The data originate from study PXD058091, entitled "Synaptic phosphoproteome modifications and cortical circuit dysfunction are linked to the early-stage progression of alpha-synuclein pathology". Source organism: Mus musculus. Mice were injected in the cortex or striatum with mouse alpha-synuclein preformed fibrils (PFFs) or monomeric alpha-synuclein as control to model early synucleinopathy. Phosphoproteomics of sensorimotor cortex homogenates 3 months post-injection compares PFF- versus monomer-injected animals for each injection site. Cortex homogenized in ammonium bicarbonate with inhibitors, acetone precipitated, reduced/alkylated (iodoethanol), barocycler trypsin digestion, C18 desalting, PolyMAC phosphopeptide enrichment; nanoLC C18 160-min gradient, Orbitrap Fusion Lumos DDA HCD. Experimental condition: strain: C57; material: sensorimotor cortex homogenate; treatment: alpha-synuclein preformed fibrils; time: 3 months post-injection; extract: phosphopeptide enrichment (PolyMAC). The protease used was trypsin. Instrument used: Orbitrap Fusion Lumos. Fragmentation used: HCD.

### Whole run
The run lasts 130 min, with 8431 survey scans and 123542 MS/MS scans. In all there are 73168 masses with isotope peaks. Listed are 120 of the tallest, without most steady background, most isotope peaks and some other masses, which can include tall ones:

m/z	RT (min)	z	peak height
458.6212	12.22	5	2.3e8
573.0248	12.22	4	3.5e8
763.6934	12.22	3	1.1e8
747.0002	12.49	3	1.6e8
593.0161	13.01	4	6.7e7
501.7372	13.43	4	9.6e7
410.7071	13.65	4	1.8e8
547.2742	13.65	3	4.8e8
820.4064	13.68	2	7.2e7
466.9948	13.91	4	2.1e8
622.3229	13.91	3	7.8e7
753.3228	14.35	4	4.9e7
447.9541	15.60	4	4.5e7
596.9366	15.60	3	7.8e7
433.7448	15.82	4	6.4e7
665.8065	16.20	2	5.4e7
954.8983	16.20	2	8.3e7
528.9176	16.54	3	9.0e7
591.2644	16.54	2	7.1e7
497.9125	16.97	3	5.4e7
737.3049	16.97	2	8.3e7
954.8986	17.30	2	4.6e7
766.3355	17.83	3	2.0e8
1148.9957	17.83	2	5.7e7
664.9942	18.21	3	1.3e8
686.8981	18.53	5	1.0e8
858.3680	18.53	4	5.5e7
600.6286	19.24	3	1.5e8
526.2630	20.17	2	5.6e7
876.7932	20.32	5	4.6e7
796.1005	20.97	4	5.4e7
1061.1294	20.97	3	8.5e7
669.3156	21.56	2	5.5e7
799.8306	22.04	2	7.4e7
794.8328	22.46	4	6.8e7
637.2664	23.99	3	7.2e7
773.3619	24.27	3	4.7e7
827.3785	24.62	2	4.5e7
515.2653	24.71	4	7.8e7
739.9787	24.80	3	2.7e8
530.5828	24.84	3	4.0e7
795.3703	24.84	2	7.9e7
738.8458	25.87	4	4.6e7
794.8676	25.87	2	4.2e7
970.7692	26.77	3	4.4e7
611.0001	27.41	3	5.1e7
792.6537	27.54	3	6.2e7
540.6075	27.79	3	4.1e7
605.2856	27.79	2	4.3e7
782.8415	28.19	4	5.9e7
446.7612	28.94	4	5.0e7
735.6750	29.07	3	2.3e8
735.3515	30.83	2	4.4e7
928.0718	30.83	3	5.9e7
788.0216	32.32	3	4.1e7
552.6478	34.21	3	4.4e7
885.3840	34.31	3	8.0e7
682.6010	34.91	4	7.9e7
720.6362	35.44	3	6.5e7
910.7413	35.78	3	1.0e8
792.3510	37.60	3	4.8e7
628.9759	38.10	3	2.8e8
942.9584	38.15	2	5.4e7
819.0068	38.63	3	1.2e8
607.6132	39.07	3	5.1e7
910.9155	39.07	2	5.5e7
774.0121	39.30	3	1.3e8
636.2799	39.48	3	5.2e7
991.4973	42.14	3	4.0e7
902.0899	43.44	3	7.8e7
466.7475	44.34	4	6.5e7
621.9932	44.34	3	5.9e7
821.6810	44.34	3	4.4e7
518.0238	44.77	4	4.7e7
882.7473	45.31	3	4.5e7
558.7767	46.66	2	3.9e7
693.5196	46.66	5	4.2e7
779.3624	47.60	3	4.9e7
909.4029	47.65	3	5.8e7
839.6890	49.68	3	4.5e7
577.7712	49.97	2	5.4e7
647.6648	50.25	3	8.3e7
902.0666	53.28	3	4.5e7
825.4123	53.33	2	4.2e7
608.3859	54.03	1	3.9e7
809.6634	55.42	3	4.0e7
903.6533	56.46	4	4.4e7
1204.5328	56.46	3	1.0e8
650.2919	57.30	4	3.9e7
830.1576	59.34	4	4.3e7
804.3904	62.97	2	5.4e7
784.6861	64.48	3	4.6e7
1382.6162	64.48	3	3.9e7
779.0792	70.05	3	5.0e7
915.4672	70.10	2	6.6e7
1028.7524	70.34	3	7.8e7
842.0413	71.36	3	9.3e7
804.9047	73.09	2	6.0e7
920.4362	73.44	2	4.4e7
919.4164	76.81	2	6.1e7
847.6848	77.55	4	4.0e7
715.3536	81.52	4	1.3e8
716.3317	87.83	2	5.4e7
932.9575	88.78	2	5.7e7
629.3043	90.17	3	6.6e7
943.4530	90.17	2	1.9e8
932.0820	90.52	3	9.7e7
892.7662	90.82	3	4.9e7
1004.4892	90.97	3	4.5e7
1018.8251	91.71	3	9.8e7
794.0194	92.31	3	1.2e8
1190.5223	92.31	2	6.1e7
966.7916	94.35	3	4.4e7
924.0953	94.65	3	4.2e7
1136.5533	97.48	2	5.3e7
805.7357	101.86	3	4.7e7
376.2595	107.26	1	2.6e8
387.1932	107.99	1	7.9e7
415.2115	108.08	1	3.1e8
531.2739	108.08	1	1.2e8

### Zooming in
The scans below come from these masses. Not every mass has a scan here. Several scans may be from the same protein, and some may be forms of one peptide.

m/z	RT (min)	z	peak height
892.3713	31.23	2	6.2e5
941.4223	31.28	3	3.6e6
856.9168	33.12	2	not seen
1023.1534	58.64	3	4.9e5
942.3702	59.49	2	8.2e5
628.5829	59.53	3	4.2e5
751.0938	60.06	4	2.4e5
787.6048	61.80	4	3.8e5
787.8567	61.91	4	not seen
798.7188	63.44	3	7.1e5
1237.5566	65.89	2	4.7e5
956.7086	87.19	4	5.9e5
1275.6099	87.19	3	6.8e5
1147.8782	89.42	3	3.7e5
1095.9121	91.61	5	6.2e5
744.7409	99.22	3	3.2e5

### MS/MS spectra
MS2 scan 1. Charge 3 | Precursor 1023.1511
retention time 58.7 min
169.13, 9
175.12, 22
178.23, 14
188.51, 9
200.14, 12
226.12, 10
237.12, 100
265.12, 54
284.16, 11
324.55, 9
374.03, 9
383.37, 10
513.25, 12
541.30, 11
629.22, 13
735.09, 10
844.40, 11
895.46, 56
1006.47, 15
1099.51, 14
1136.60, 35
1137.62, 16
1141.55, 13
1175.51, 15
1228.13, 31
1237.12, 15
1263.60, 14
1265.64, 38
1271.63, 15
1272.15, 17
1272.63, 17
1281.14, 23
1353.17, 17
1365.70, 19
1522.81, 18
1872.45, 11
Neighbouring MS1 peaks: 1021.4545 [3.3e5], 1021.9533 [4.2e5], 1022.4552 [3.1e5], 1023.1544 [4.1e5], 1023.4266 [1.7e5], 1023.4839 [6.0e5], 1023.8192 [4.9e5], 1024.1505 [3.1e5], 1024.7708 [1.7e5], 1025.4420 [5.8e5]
Ions assigned:
175.12	y1
237.12	a2
265.12	b2
895.46	y8
1099.51	b9-H3PO4
1136.60	y10
1228.13	y22-H3PO4++
1265.64	y11
1271.63	y23-H3PO4++
1353.17	y24-H3PO4++
1522.81	y14
Best hit: TYYSPVYRS(ph)PNHGTVELQGSQTALYR
Probability: 0.45
Runners-up: TYYS(ph)PVYRSPNHGTVELQGSQTALYR (prob. 0.40)
Same sequence; the site is what is uncertain.
From: Plakophilin-4 (Pkp4, Q68FH0)

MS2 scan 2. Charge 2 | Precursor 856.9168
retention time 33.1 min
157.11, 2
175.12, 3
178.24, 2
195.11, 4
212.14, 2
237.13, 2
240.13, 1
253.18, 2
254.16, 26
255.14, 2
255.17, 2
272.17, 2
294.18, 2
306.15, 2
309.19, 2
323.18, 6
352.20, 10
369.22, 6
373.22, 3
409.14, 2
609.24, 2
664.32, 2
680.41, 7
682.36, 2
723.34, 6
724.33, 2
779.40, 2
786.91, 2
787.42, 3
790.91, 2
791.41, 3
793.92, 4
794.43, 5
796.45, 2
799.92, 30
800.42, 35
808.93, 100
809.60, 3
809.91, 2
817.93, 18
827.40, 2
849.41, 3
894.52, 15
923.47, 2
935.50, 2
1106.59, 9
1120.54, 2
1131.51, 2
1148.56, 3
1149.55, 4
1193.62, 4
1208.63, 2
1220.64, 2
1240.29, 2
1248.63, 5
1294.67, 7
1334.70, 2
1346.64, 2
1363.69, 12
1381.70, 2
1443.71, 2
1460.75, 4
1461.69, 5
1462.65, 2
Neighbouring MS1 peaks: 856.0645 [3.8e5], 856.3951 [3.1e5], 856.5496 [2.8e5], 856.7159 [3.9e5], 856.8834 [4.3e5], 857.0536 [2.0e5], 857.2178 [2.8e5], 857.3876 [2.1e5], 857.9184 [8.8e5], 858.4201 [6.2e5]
Ions assigned:
157.11	y1-H2O
175.12	y1
237.13	b2-NH3
254.16	b2
255.14	y2-NH3
272.17	y2
352.20	y3-NH3
369.22	y3
Best hit: RPKEEDTSAGTGDPPR
Probability: 0.90
Runners-up: none close
From: Ubiquitin carboxyl-terminal hydrolase 5 (Usp5, P56399)

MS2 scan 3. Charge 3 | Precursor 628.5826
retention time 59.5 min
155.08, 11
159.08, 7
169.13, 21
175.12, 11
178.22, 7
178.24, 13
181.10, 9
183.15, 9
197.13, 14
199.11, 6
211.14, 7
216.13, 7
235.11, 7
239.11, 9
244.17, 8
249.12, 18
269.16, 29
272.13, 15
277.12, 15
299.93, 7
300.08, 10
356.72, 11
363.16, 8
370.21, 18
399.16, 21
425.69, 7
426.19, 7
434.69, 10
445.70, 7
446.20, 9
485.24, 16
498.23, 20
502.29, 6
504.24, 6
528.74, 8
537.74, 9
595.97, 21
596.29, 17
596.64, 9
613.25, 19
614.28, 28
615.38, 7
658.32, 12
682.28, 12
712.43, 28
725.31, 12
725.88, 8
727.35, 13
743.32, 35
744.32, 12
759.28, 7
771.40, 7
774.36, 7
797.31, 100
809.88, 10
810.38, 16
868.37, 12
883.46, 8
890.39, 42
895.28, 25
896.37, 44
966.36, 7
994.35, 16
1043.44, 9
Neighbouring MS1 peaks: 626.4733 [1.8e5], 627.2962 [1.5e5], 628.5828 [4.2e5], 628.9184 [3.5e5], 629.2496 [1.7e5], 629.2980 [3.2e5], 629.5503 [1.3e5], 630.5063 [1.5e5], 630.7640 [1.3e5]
Ions assigned:
239.11	int TH
249.12	int FE-CO
269.16	y2
272.13	b2
277.12	int FE
370.21	y3
399.16	b7-H3PO4++
445.70	y7++
485.24	y4
498.23	b4
613.25	b5
614.28	y5
682.28	b6-H3PO4
725.31	y6-H2O
743.32	y6
797.31	b7-H3PO4
890.39	y7
895.28	b7
896.37	b8-H3PO4
966.36	a8
994.35	b8
1043.44	b9-H3PO4
Best hit: RDPEDS(ph)DVFEEDTHL
Probability: 0.99
Runners-up: none close
From: Podocalyxin-like protein 2 (Podxl2, Q8CAE9)

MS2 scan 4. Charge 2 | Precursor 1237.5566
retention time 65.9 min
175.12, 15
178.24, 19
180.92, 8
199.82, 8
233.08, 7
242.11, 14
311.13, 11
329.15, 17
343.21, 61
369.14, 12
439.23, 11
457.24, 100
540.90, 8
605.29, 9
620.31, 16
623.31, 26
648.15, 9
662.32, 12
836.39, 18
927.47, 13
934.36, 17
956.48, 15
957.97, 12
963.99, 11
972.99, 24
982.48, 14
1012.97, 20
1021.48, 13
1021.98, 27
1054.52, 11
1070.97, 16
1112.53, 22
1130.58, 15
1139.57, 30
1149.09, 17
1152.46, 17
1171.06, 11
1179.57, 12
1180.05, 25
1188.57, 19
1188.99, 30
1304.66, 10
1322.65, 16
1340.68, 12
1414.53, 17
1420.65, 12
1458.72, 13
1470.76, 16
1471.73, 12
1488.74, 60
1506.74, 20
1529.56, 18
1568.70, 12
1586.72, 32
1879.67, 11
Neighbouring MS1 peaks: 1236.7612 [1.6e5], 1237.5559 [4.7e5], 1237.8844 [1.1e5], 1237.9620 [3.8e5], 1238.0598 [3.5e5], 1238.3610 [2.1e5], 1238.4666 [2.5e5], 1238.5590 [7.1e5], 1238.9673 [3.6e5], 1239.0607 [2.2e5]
Ions assigned:
175.12	y1
242.11	int PGS
329.15	int PGSS
343.21	y3
457.24	int PGSSK
836.39	y8-H3PO4
934.36	y8
956.48	b10-H3PO4
1021.98	y19-H3PO4++
1070.97	y19++
1112.53	y10-H3PO4
1188.57	prec-H3PO4++
1420.65	y12
1586.72	y14-H3PO4
Best hit: GLYPGSSKPS(ph)PIYISSYSS(ph)PAR
Probability: 0.50
Runners-up: GLYPGSS(ph)KPSPIYISSYSS(ph)PAR (prob. 0.20); GLYPGS(ph)SKPSPIYISSYSS(ph)PAR (prob. 0.05)
Same sequence; the site is what is uncertain.
From: Plakophilin-4 (Pkp4, Q68FH0), if the peptide is right

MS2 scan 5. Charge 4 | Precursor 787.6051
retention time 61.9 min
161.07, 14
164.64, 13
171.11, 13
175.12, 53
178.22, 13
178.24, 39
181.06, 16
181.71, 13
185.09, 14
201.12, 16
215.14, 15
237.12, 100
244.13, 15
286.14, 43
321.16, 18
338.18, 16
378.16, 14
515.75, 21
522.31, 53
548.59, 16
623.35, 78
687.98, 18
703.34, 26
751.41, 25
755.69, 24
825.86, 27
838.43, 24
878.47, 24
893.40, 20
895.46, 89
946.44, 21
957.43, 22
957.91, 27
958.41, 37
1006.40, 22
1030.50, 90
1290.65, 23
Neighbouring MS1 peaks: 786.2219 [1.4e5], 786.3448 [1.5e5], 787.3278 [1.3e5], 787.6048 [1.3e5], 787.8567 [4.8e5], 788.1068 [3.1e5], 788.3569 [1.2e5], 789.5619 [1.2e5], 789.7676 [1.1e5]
Ions assigned:
175.12	y1
201.12	int TV
237.12	a2
321.16	y2-NH3
338.18	y2
522.31	y4
623.35	y5
751.41	y6
838.43	y7
895.46	y8
957.43	b16-H3PO4++
1006.40	b16++
Best hit: TYYS(ph)PVYRS(ph)PNHGTVELQGSQTALYR
Probability: 0.25
Runners-up: T(ph)YYS(ph)PVYRSPNHGTVELQGSQTALYR (prob. 0.15); T(ph)YYSPVYRS(ph)PNHGTVELQGSQTALYR (prob. 0.10); TYYSPVYRS(ph)PNHGT(ph)VELQGSQTALYR (prob. 0.05)
Same sequence; the site is what is uncertain.
From: Plakophilin-4 (Pkp4, Q68FH0), if the peptide is right

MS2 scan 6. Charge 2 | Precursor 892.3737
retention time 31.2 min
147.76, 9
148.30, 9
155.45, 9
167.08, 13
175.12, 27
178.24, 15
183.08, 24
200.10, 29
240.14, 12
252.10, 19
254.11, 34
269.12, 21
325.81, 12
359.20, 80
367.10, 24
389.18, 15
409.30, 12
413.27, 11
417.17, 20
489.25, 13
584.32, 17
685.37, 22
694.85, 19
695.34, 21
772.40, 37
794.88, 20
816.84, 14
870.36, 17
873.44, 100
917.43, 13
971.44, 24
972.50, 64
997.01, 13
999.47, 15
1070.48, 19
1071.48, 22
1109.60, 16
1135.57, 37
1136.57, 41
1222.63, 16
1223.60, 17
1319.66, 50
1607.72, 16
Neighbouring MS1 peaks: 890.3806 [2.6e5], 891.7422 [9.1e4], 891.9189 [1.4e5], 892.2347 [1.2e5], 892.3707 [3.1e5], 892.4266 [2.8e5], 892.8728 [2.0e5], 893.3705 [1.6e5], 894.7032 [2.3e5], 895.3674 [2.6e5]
Ions assigned:
175.12	y1
183.08	b2-NH3
200.10	b2
269.12	b3-H3PO4
359.20	y3
367.10	b3
584.32	y6-H3PO4
685.37	y7-H3PO4
772.40	y8-H3PO4
870.36	y8
873.44	y9-H3PO4
971.44	y9
972.50	y10-H3PO4
1070.48	y10
1071.48	y10 M+1
1135.57	y11-H3PO4
1136.57	y11-H3PO4 M+1
1222.63	y12-H3PO4
1319.66	y13-H3PO4
Best hit: AQS(ph)PSYVTSTGVS(ph)PSR
Probability: 0.98
Runners-up: none close
From: Plakophilin-4 (Pkp4, Q68FH0)

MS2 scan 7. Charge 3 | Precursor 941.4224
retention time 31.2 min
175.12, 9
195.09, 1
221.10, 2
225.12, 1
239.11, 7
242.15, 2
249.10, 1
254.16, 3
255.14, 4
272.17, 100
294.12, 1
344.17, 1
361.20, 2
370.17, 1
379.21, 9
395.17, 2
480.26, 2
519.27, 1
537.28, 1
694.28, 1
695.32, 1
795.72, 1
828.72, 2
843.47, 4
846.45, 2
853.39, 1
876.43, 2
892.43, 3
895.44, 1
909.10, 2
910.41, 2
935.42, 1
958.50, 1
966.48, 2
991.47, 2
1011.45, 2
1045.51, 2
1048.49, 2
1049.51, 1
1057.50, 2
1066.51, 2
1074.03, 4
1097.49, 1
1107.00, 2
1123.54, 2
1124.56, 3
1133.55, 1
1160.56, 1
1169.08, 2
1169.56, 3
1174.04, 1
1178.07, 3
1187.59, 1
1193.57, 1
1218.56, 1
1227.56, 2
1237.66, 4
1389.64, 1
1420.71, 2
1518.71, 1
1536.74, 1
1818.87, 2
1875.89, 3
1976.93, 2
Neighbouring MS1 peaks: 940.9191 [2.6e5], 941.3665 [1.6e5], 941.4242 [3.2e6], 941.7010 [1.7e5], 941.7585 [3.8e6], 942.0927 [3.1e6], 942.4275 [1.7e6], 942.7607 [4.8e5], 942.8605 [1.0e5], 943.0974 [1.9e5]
Ions assigned:
175.12	y1
221.10	int HT-H2O
225.12	b2-NH3
239.11	int HT
242.15	b2
254.16	y2-H2O
255.14	y2-NH3
272.17	y2
361.20	b3-H2O
370.17	y3-NH3
379.21	b3
480.26	b4
519.27	b5-H2O
537.28	b5
695.32	b14-H3PO4++
843.47	y7
895.44	y16-H3PO4++
935.42	b9
958.50	y8
1237.66	y11-H3PO4
1389.64	b14-H3PO4
Best hit: LQHTGPADDGATRS(ph)PS(ph)IDSIQKDPR
Probability: 0.80
Runners-up: LQHTGPADDGAT(ph)RSPS(ph)IDSIQKDPR (prob. 0.05)
Same sequence; the site is what is uncertain.
From: Plakophilin-4 (Pkp4, Q68FH0)

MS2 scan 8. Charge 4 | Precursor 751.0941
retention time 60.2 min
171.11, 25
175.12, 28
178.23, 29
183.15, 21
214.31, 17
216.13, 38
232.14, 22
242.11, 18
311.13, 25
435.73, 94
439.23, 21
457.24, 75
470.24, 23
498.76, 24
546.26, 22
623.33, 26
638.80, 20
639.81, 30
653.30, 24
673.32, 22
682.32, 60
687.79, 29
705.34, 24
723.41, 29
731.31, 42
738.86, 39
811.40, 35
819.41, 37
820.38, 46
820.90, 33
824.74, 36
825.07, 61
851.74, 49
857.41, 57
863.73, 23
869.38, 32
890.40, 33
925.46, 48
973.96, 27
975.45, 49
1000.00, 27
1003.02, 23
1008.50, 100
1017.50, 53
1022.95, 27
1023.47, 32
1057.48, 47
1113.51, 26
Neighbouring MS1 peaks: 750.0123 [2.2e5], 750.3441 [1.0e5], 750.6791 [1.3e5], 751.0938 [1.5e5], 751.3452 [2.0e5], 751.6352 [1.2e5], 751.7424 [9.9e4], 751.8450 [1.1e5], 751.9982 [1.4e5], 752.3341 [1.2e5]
Ions assigned:
171.11	b2
175.12	y1
242.11	int PGS
435.73	y7++
457.24	int PGSSK
470.24	b5-H2O
546.26	y4
638.80	y11-H3PO4++
682.32	y12-H3PO4++
687.79	y11++
705.34	b13-H2O++
731.31	y12++
738.86	y13-H3PO4++
820.38	y14-H3PO4++
869.38	y14++
925.46	y16-H3PO4++
973.96	b18-H2O++
1057.48	y18-H3PO4++
Best hit: GLYPGSSKPS(ph)PIYISSYSS(ph)PAREQNR
Probability: 0.60
Runners-up: GLYPGS(ph)SKPSPIYISSYSS(ph)PAREQNR (prob. 0.10); GLYPGSS(ph)KPSPIYISSYSS(ph)PAREQNR (prob. 0.10); GLYPGSSKPS(ph)PIYISSYS(ph)SPAREQNR (prob. 0.05)
Same sequence; the site is what is uncertain.
From: Plakophilin-4 (Pkp4, Q68FH0), if the peptide is right

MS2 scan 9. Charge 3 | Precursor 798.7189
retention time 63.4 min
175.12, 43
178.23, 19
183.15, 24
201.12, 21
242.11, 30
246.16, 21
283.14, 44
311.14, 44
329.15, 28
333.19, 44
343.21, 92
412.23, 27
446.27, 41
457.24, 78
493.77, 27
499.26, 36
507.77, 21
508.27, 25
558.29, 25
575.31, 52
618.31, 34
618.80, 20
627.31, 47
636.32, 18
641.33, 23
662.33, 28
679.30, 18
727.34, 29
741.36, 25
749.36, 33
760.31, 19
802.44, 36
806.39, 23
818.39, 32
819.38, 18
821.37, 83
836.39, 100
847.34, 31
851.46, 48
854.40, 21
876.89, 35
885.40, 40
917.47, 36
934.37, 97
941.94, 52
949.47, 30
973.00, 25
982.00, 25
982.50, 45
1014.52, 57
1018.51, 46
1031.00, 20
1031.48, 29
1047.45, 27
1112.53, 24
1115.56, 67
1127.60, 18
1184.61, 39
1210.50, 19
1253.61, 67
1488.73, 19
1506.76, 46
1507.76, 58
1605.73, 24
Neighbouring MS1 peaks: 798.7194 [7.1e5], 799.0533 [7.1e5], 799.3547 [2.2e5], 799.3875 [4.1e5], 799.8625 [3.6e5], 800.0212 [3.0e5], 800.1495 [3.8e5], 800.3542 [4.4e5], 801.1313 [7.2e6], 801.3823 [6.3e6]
Ions assigned:
175.12	y1
242.11	int PGS
246.16	y2
329.15	int PGSS
343.21	y3
412.23	y4-H3PO4
457.24	int PGSSK
499.26	y5-H3PO4
558.29	int PSPIY
662.33	b7
749.36	y7-H3PO4
760.31	y6
836.39	y8-H3PO4
847.34	y7
934.37	y8
949.47	y9-H3PO4
982.00	y19-H3PO4++
982.50	y19-H3PO4++ M+1
1031.00	y19++
1047.45	y9
1112.53	y20++
1184.61	b12
1210.50	y10
1506.76	y14-H3PO4
1507.76	y14-H3PO4 M+1
Best hit: GLYPGSSKPSPIYISSYSS(ph)PAR
Probability: 0.98
Runners-up: none close
From: Plakophilin-4 (Pkp4, Q68FH0)

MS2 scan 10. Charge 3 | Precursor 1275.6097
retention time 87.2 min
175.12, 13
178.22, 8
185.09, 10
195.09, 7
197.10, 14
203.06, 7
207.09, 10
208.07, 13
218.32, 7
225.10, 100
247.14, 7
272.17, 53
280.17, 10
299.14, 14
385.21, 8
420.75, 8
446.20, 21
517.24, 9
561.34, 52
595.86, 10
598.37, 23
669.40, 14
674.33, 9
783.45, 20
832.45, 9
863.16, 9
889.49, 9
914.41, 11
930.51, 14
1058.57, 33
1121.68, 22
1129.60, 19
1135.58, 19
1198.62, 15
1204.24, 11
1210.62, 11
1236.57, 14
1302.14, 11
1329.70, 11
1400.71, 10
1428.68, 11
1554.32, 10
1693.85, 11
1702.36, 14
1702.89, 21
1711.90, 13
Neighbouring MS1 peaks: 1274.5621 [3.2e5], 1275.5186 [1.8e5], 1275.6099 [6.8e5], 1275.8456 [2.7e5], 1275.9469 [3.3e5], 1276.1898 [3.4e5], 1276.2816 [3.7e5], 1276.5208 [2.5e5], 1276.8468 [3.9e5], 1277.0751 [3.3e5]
Ions assigned:
175.12	y1
197.10	a2
207.09	b2-H2O
225.10	b2
272.17	y2
420.75	y7++
561.34	y10++
1121.68	y10
Best hit: SHPSLS(ph)TTNQQMSPIIQSVGSTSSS(ph)PALLGIREPR at M+1
Probability: 0.10
Runners-up: SHPS(ph)LSTTNQQMSPIIQSVGSTSSS(ph)PALLGIREPR at M+1 (prob. 0.10); SHPSLSTTNQQMS(ph)PIIQSVGSTSSS(ph)PALLGIREPR at M+1 (prob. 0.10); SHPSLST(ph)TNQQMSPIIQSVGSTSSS(ph)PALLGIREPR at M+1 (prob. 0.05)
Same sequence; the site is what is uncertain.
From: Plakophilin-4 (Pkp4, Q68FH0), if the peptide is right

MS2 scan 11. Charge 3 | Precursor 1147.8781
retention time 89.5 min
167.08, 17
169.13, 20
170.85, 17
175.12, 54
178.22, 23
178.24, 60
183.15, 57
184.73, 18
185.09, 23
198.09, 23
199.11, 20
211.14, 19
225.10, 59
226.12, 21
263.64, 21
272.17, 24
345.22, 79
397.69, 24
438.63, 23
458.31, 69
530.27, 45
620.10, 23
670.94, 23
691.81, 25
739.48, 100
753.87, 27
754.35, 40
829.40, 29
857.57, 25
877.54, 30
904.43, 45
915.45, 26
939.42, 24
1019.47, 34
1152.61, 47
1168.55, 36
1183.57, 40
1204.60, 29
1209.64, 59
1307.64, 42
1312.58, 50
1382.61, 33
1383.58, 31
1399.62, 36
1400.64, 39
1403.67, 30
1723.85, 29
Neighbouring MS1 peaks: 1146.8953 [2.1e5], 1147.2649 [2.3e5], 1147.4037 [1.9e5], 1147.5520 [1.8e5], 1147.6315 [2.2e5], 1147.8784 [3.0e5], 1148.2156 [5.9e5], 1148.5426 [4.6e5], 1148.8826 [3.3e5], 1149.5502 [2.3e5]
Ions assigned:
175.12	y1
225.10	b2
345.22	y3
458.31	y4
739.48	y7
1307.64	y13-H3PO4
1312.58	b12
1382.61	b13-NH3
1399.62	b13
1400.64	b13 M+1
Best hit: SHPSLSTTNQQMSPIIQSVGSTS(ph)SS(ph)PALLGIR
Probability: 0.20
Runners-up: SHPSLSTTNQQMSPIIQSVGS(ph)TSSS(ph)PALLGIR (prob. 0.15); SHPSLSTTNQQMSPIIQSVGST(ph)SSS(ph)PALLGIR (prob. 0.15); SHPSLSTTNQQMSPIIQSVGSTSS(ph)S(ph)PALLGIR (prob. 0.15)
Same sequence; the site is what is uncertain.
From: Plakophilin-4 (Pkp4, Q68FH0), if the peptide is right

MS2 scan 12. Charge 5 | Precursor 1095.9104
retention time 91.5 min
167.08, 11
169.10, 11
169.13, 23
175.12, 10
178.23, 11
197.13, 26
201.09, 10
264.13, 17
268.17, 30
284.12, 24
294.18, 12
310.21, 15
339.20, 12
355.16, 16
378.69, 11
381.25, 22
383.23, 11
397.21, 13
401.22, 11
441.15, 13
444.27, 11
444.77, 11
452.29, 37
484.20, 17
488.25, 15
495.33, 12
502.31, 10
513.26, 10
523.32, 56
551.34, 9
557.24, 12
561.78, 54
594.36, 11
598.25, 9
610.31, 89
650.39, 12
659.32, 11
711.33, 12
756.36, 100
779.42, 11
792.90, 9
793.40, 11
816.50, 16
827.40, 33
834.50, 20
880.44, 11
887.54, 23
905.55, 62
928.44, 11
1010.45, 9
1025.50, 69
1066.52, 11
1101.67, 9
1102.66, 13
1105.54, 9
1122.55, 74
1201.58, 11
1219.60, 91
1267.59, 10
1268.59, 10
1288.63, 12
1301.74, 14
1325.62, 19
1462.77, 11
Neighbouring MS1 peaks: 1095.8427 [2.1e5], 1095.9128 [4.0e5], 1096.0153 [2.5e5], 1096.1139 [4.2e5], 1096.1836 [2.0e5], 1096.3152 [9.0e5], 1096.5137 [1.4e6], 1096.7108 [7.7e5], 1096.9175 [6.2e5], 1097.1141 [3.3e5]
Ions assigned: none
Best hit: no peptide assigned

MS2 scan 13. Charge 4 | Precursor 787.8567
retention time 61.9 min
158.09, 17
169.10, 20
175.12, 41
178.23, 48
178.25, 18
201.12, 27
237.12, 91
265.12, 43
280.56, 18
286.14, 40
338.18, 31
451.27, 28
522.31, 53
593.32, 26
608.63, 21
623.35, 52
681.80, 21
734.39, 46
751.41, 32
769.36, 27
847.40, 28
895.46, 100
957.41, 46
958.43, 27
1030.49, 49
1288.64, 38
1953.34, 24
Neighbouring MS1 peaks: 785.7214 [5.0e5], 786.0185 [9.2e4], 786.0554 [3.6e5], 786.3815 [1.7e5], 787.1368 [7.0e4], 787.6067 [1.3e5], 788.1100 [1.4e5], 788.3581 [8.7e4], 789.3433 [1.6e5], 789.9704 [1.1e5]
Ions assigned:
158.09	y1-NH3
175.12	y1
201.12	int TV
237.12	a2
265.12	b2
338.18	y2
451.27	y3
522.31	y4
623.35	y5
734.39	y6-NH3
751.41	y6
895.46	y8
957.41	b16-H3PO4++
Best hit: TYYS(ph)PVYRS(ph)PNHGTVELQGSQTALYR at M+1
Probability: 0.50
Runners-up: TYYS(ph)PVYRSPNHGT(ph)VELQGSQTALYR at M+1 (prob. 0.10); TYYSPVYRS(ph)PNHGT(ph)VELQGSQTALYR at M+1 (prob. 0.05); TYYS(ph)PVY(ph)RSPNHGTVELQGSQTALYR at M+1 (prob. 0.05)
Same sequence; the site is what is uncertain.
From: Plakophilin-4 (Pkp4, Q68FH0), if the peptide is right

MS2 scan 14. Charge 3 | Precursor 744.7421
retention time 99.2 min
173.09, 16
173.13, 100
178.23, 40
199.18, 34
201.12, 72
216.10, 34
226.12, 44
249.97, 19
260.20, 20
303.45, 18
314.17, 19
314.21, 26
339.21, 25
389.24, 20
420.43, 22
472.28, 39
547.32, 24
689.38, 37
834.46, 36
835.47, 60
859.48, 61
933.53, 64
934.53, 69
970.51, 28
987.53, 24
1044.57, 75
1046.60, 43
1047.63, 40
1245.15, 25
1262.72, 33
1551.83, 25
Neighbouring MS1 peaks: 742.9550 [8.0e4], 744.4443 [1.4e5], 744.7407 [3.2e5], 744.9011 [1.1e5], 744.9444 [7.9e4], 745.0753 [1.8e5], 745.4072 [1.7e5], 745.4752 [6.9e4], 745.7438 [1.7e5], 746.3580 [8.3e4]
Ions assigned:
173.13	a2
201.12	b2
314.21	b3
389.24	y3
689.38	y6
859.48	y8
970.51	b11-H2O
987.53	y9
1044.57	y10
Best hit: SLLSSASATVATVGQGISNVIEK
Probability: 0.90
Runners-up: none close
From: Protein FAM114A2 (Fam114a2, Q8VE88)

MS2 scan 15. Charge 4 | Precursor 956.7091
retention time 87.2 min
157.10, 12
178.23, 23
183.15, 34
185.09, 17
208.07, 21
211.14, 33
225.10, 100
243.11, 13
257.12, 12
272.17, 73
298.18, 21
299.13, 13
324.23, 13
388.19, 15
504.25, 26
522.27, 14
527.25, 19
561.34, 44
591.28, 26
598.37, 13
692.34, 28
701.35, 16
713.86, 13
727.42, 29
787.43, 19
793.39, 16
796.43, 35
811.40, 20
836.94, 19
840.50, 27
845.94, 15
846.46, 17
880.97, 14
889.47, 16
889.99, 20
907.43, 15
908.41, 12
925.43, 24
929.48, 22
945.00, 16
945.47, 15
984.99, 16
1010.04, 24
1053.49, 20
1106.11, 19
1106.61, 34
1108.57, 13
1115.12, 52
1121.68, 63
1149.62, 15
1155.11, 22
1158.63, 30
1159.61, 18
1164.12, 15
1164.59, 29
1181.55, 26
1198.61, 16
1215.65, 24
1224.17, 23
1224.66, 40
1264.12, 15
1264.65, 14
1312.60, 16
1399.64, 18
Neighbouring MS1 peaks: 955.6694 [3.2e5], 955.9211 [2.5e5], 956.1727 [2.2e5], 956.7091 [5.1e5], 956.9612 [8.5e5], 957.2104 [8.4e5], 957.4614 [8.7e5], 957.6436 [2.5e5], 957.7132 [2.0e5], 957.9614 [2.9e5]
Ions assigned:
157.10	int VG
183.15	int PI-CO
185.09	int PS
211.14	int PI
225.10	b2
243.11	int NQ
257.12	int QQ
272.17	y2
298.18	int PSL
324.23	int PII
504.25	b5-H2O
522.27	b5
527.25	b10++
561.34	y10++
591.28	b11++
692.34	b7-H2O
727.42	y6
793.39	b8-H2O
811.40	b8
840.50	y7
907.43	b9-H2O
908.41	b9-NH3
925.43	b9
1053.49	b10
1121.68	y10
1164.12	y22-H3PO4++
1164.59	y21++
1181.55	b11
1312.60	b12
1399.64	b13
Best hit: SHPSLSTTNQQMSPIIQS(ph)VGSTSSS(ph)PALLGIREPR
Probability: 0.15
Runners-up: SHPSLSTTNQQMSPIIQSVGS(ph)TSSS(ph)PALLGIREPR (prob. 0.10); SHPSLSTTNQQMSPIIQS(ph)VGS(ph)TSSSPALLGIREPR (prob. 0.10); SHPSLSTTNQQMSPIIQS(ph)VGSTS(ph)SSPALLGIREPR (prob. 0.10)
Same sequence; the site is what is uncertain.
From: Plakophilin-4 (Pkp4, Q68FH0), if the peptide is right

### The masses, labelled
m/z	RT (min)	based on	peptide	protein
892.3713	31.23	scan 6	AQS(ph)PSYVTSTGVS(ph)PSR	Pkp4
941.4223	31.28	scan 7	LQHTGPADDGATRS(ph)PS(ph)IDSIQKDPR (site uncertain)	Pkp4
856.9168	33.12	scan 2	RPKEEDTSAGTGDPPR	Usp5
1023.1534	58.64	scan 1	TYYSPVYRS(ph)PNHGTVELQGSQTALYR (site uncertain)	Pkp4
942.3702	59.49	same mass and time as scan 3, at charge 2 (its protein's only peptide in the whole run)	RDPEDS(ph)DVFEEDTHL	Podxl2 (rests on one peptide)
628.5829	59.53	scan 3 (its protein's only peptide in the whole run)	RDPEDS(ph)DVFEEDTHL	Podxl2 (rests on one peptide)
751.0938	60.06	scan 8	GLYPGSSKPS(ph)PIYISSYSS(ph)PAREQNR (uncertain)	Pkp4, if the peptide is right
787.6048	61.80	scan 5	TYYS(ph)PVYRS(ph)PNHGTVELQGSQTALYR (only a guess)	Pkp4, if the peptide is right
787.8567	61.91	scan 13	TYYS(ph)PVYRS(ph)PNHGTVELQGSQTALYR at M+1 (only a guess)	Pkp4, if the peptide is right
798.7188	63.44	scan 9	GLYPGSSKPSPIYISSYSS(ph)PAR	Pkp4
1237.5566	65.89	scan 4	GLYPGSSKPS(ph)PIYISSYSS(ph)PAR (uncertain)	Pkp4, if the peptide is right
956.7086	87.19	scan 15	SHPSLSTTNQQMSPIIQS(ph)VGSTSSS(ph)PALLGIREPR (only a guess)	Pkp4, if the peptide is right
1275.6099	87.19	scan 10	SHPSLS(ph)TTNQQMSPIIQSVGSTSSS(ph)PALLGIREPR at M+1 (only a guess)	Pkp4, if the peptide is right
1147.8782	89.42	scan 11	SHPSLSTTNQQMSPIIQSVGSTS(ph)SS(ph)PALLGIR (only a guess)	Pkp4, if the peptide is right
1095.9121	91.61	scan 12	unassigned	-
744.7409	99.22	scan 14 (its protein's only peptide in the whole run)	SLLSSASATVATVGQGISNVIEK	Fam114a2 (rests on one peptide)

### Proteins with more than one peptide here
- Scans 1, 6, 7 and 9: 4 peptides of Plakophilin-4 (Pkp4, Q68FH0). These scans cover residues 218-233, 418-443, 496-520 and 1081-1102 of its 1190 residues. Scans 4, 5, 8, 10, 11, 13 and 15 may belong here too.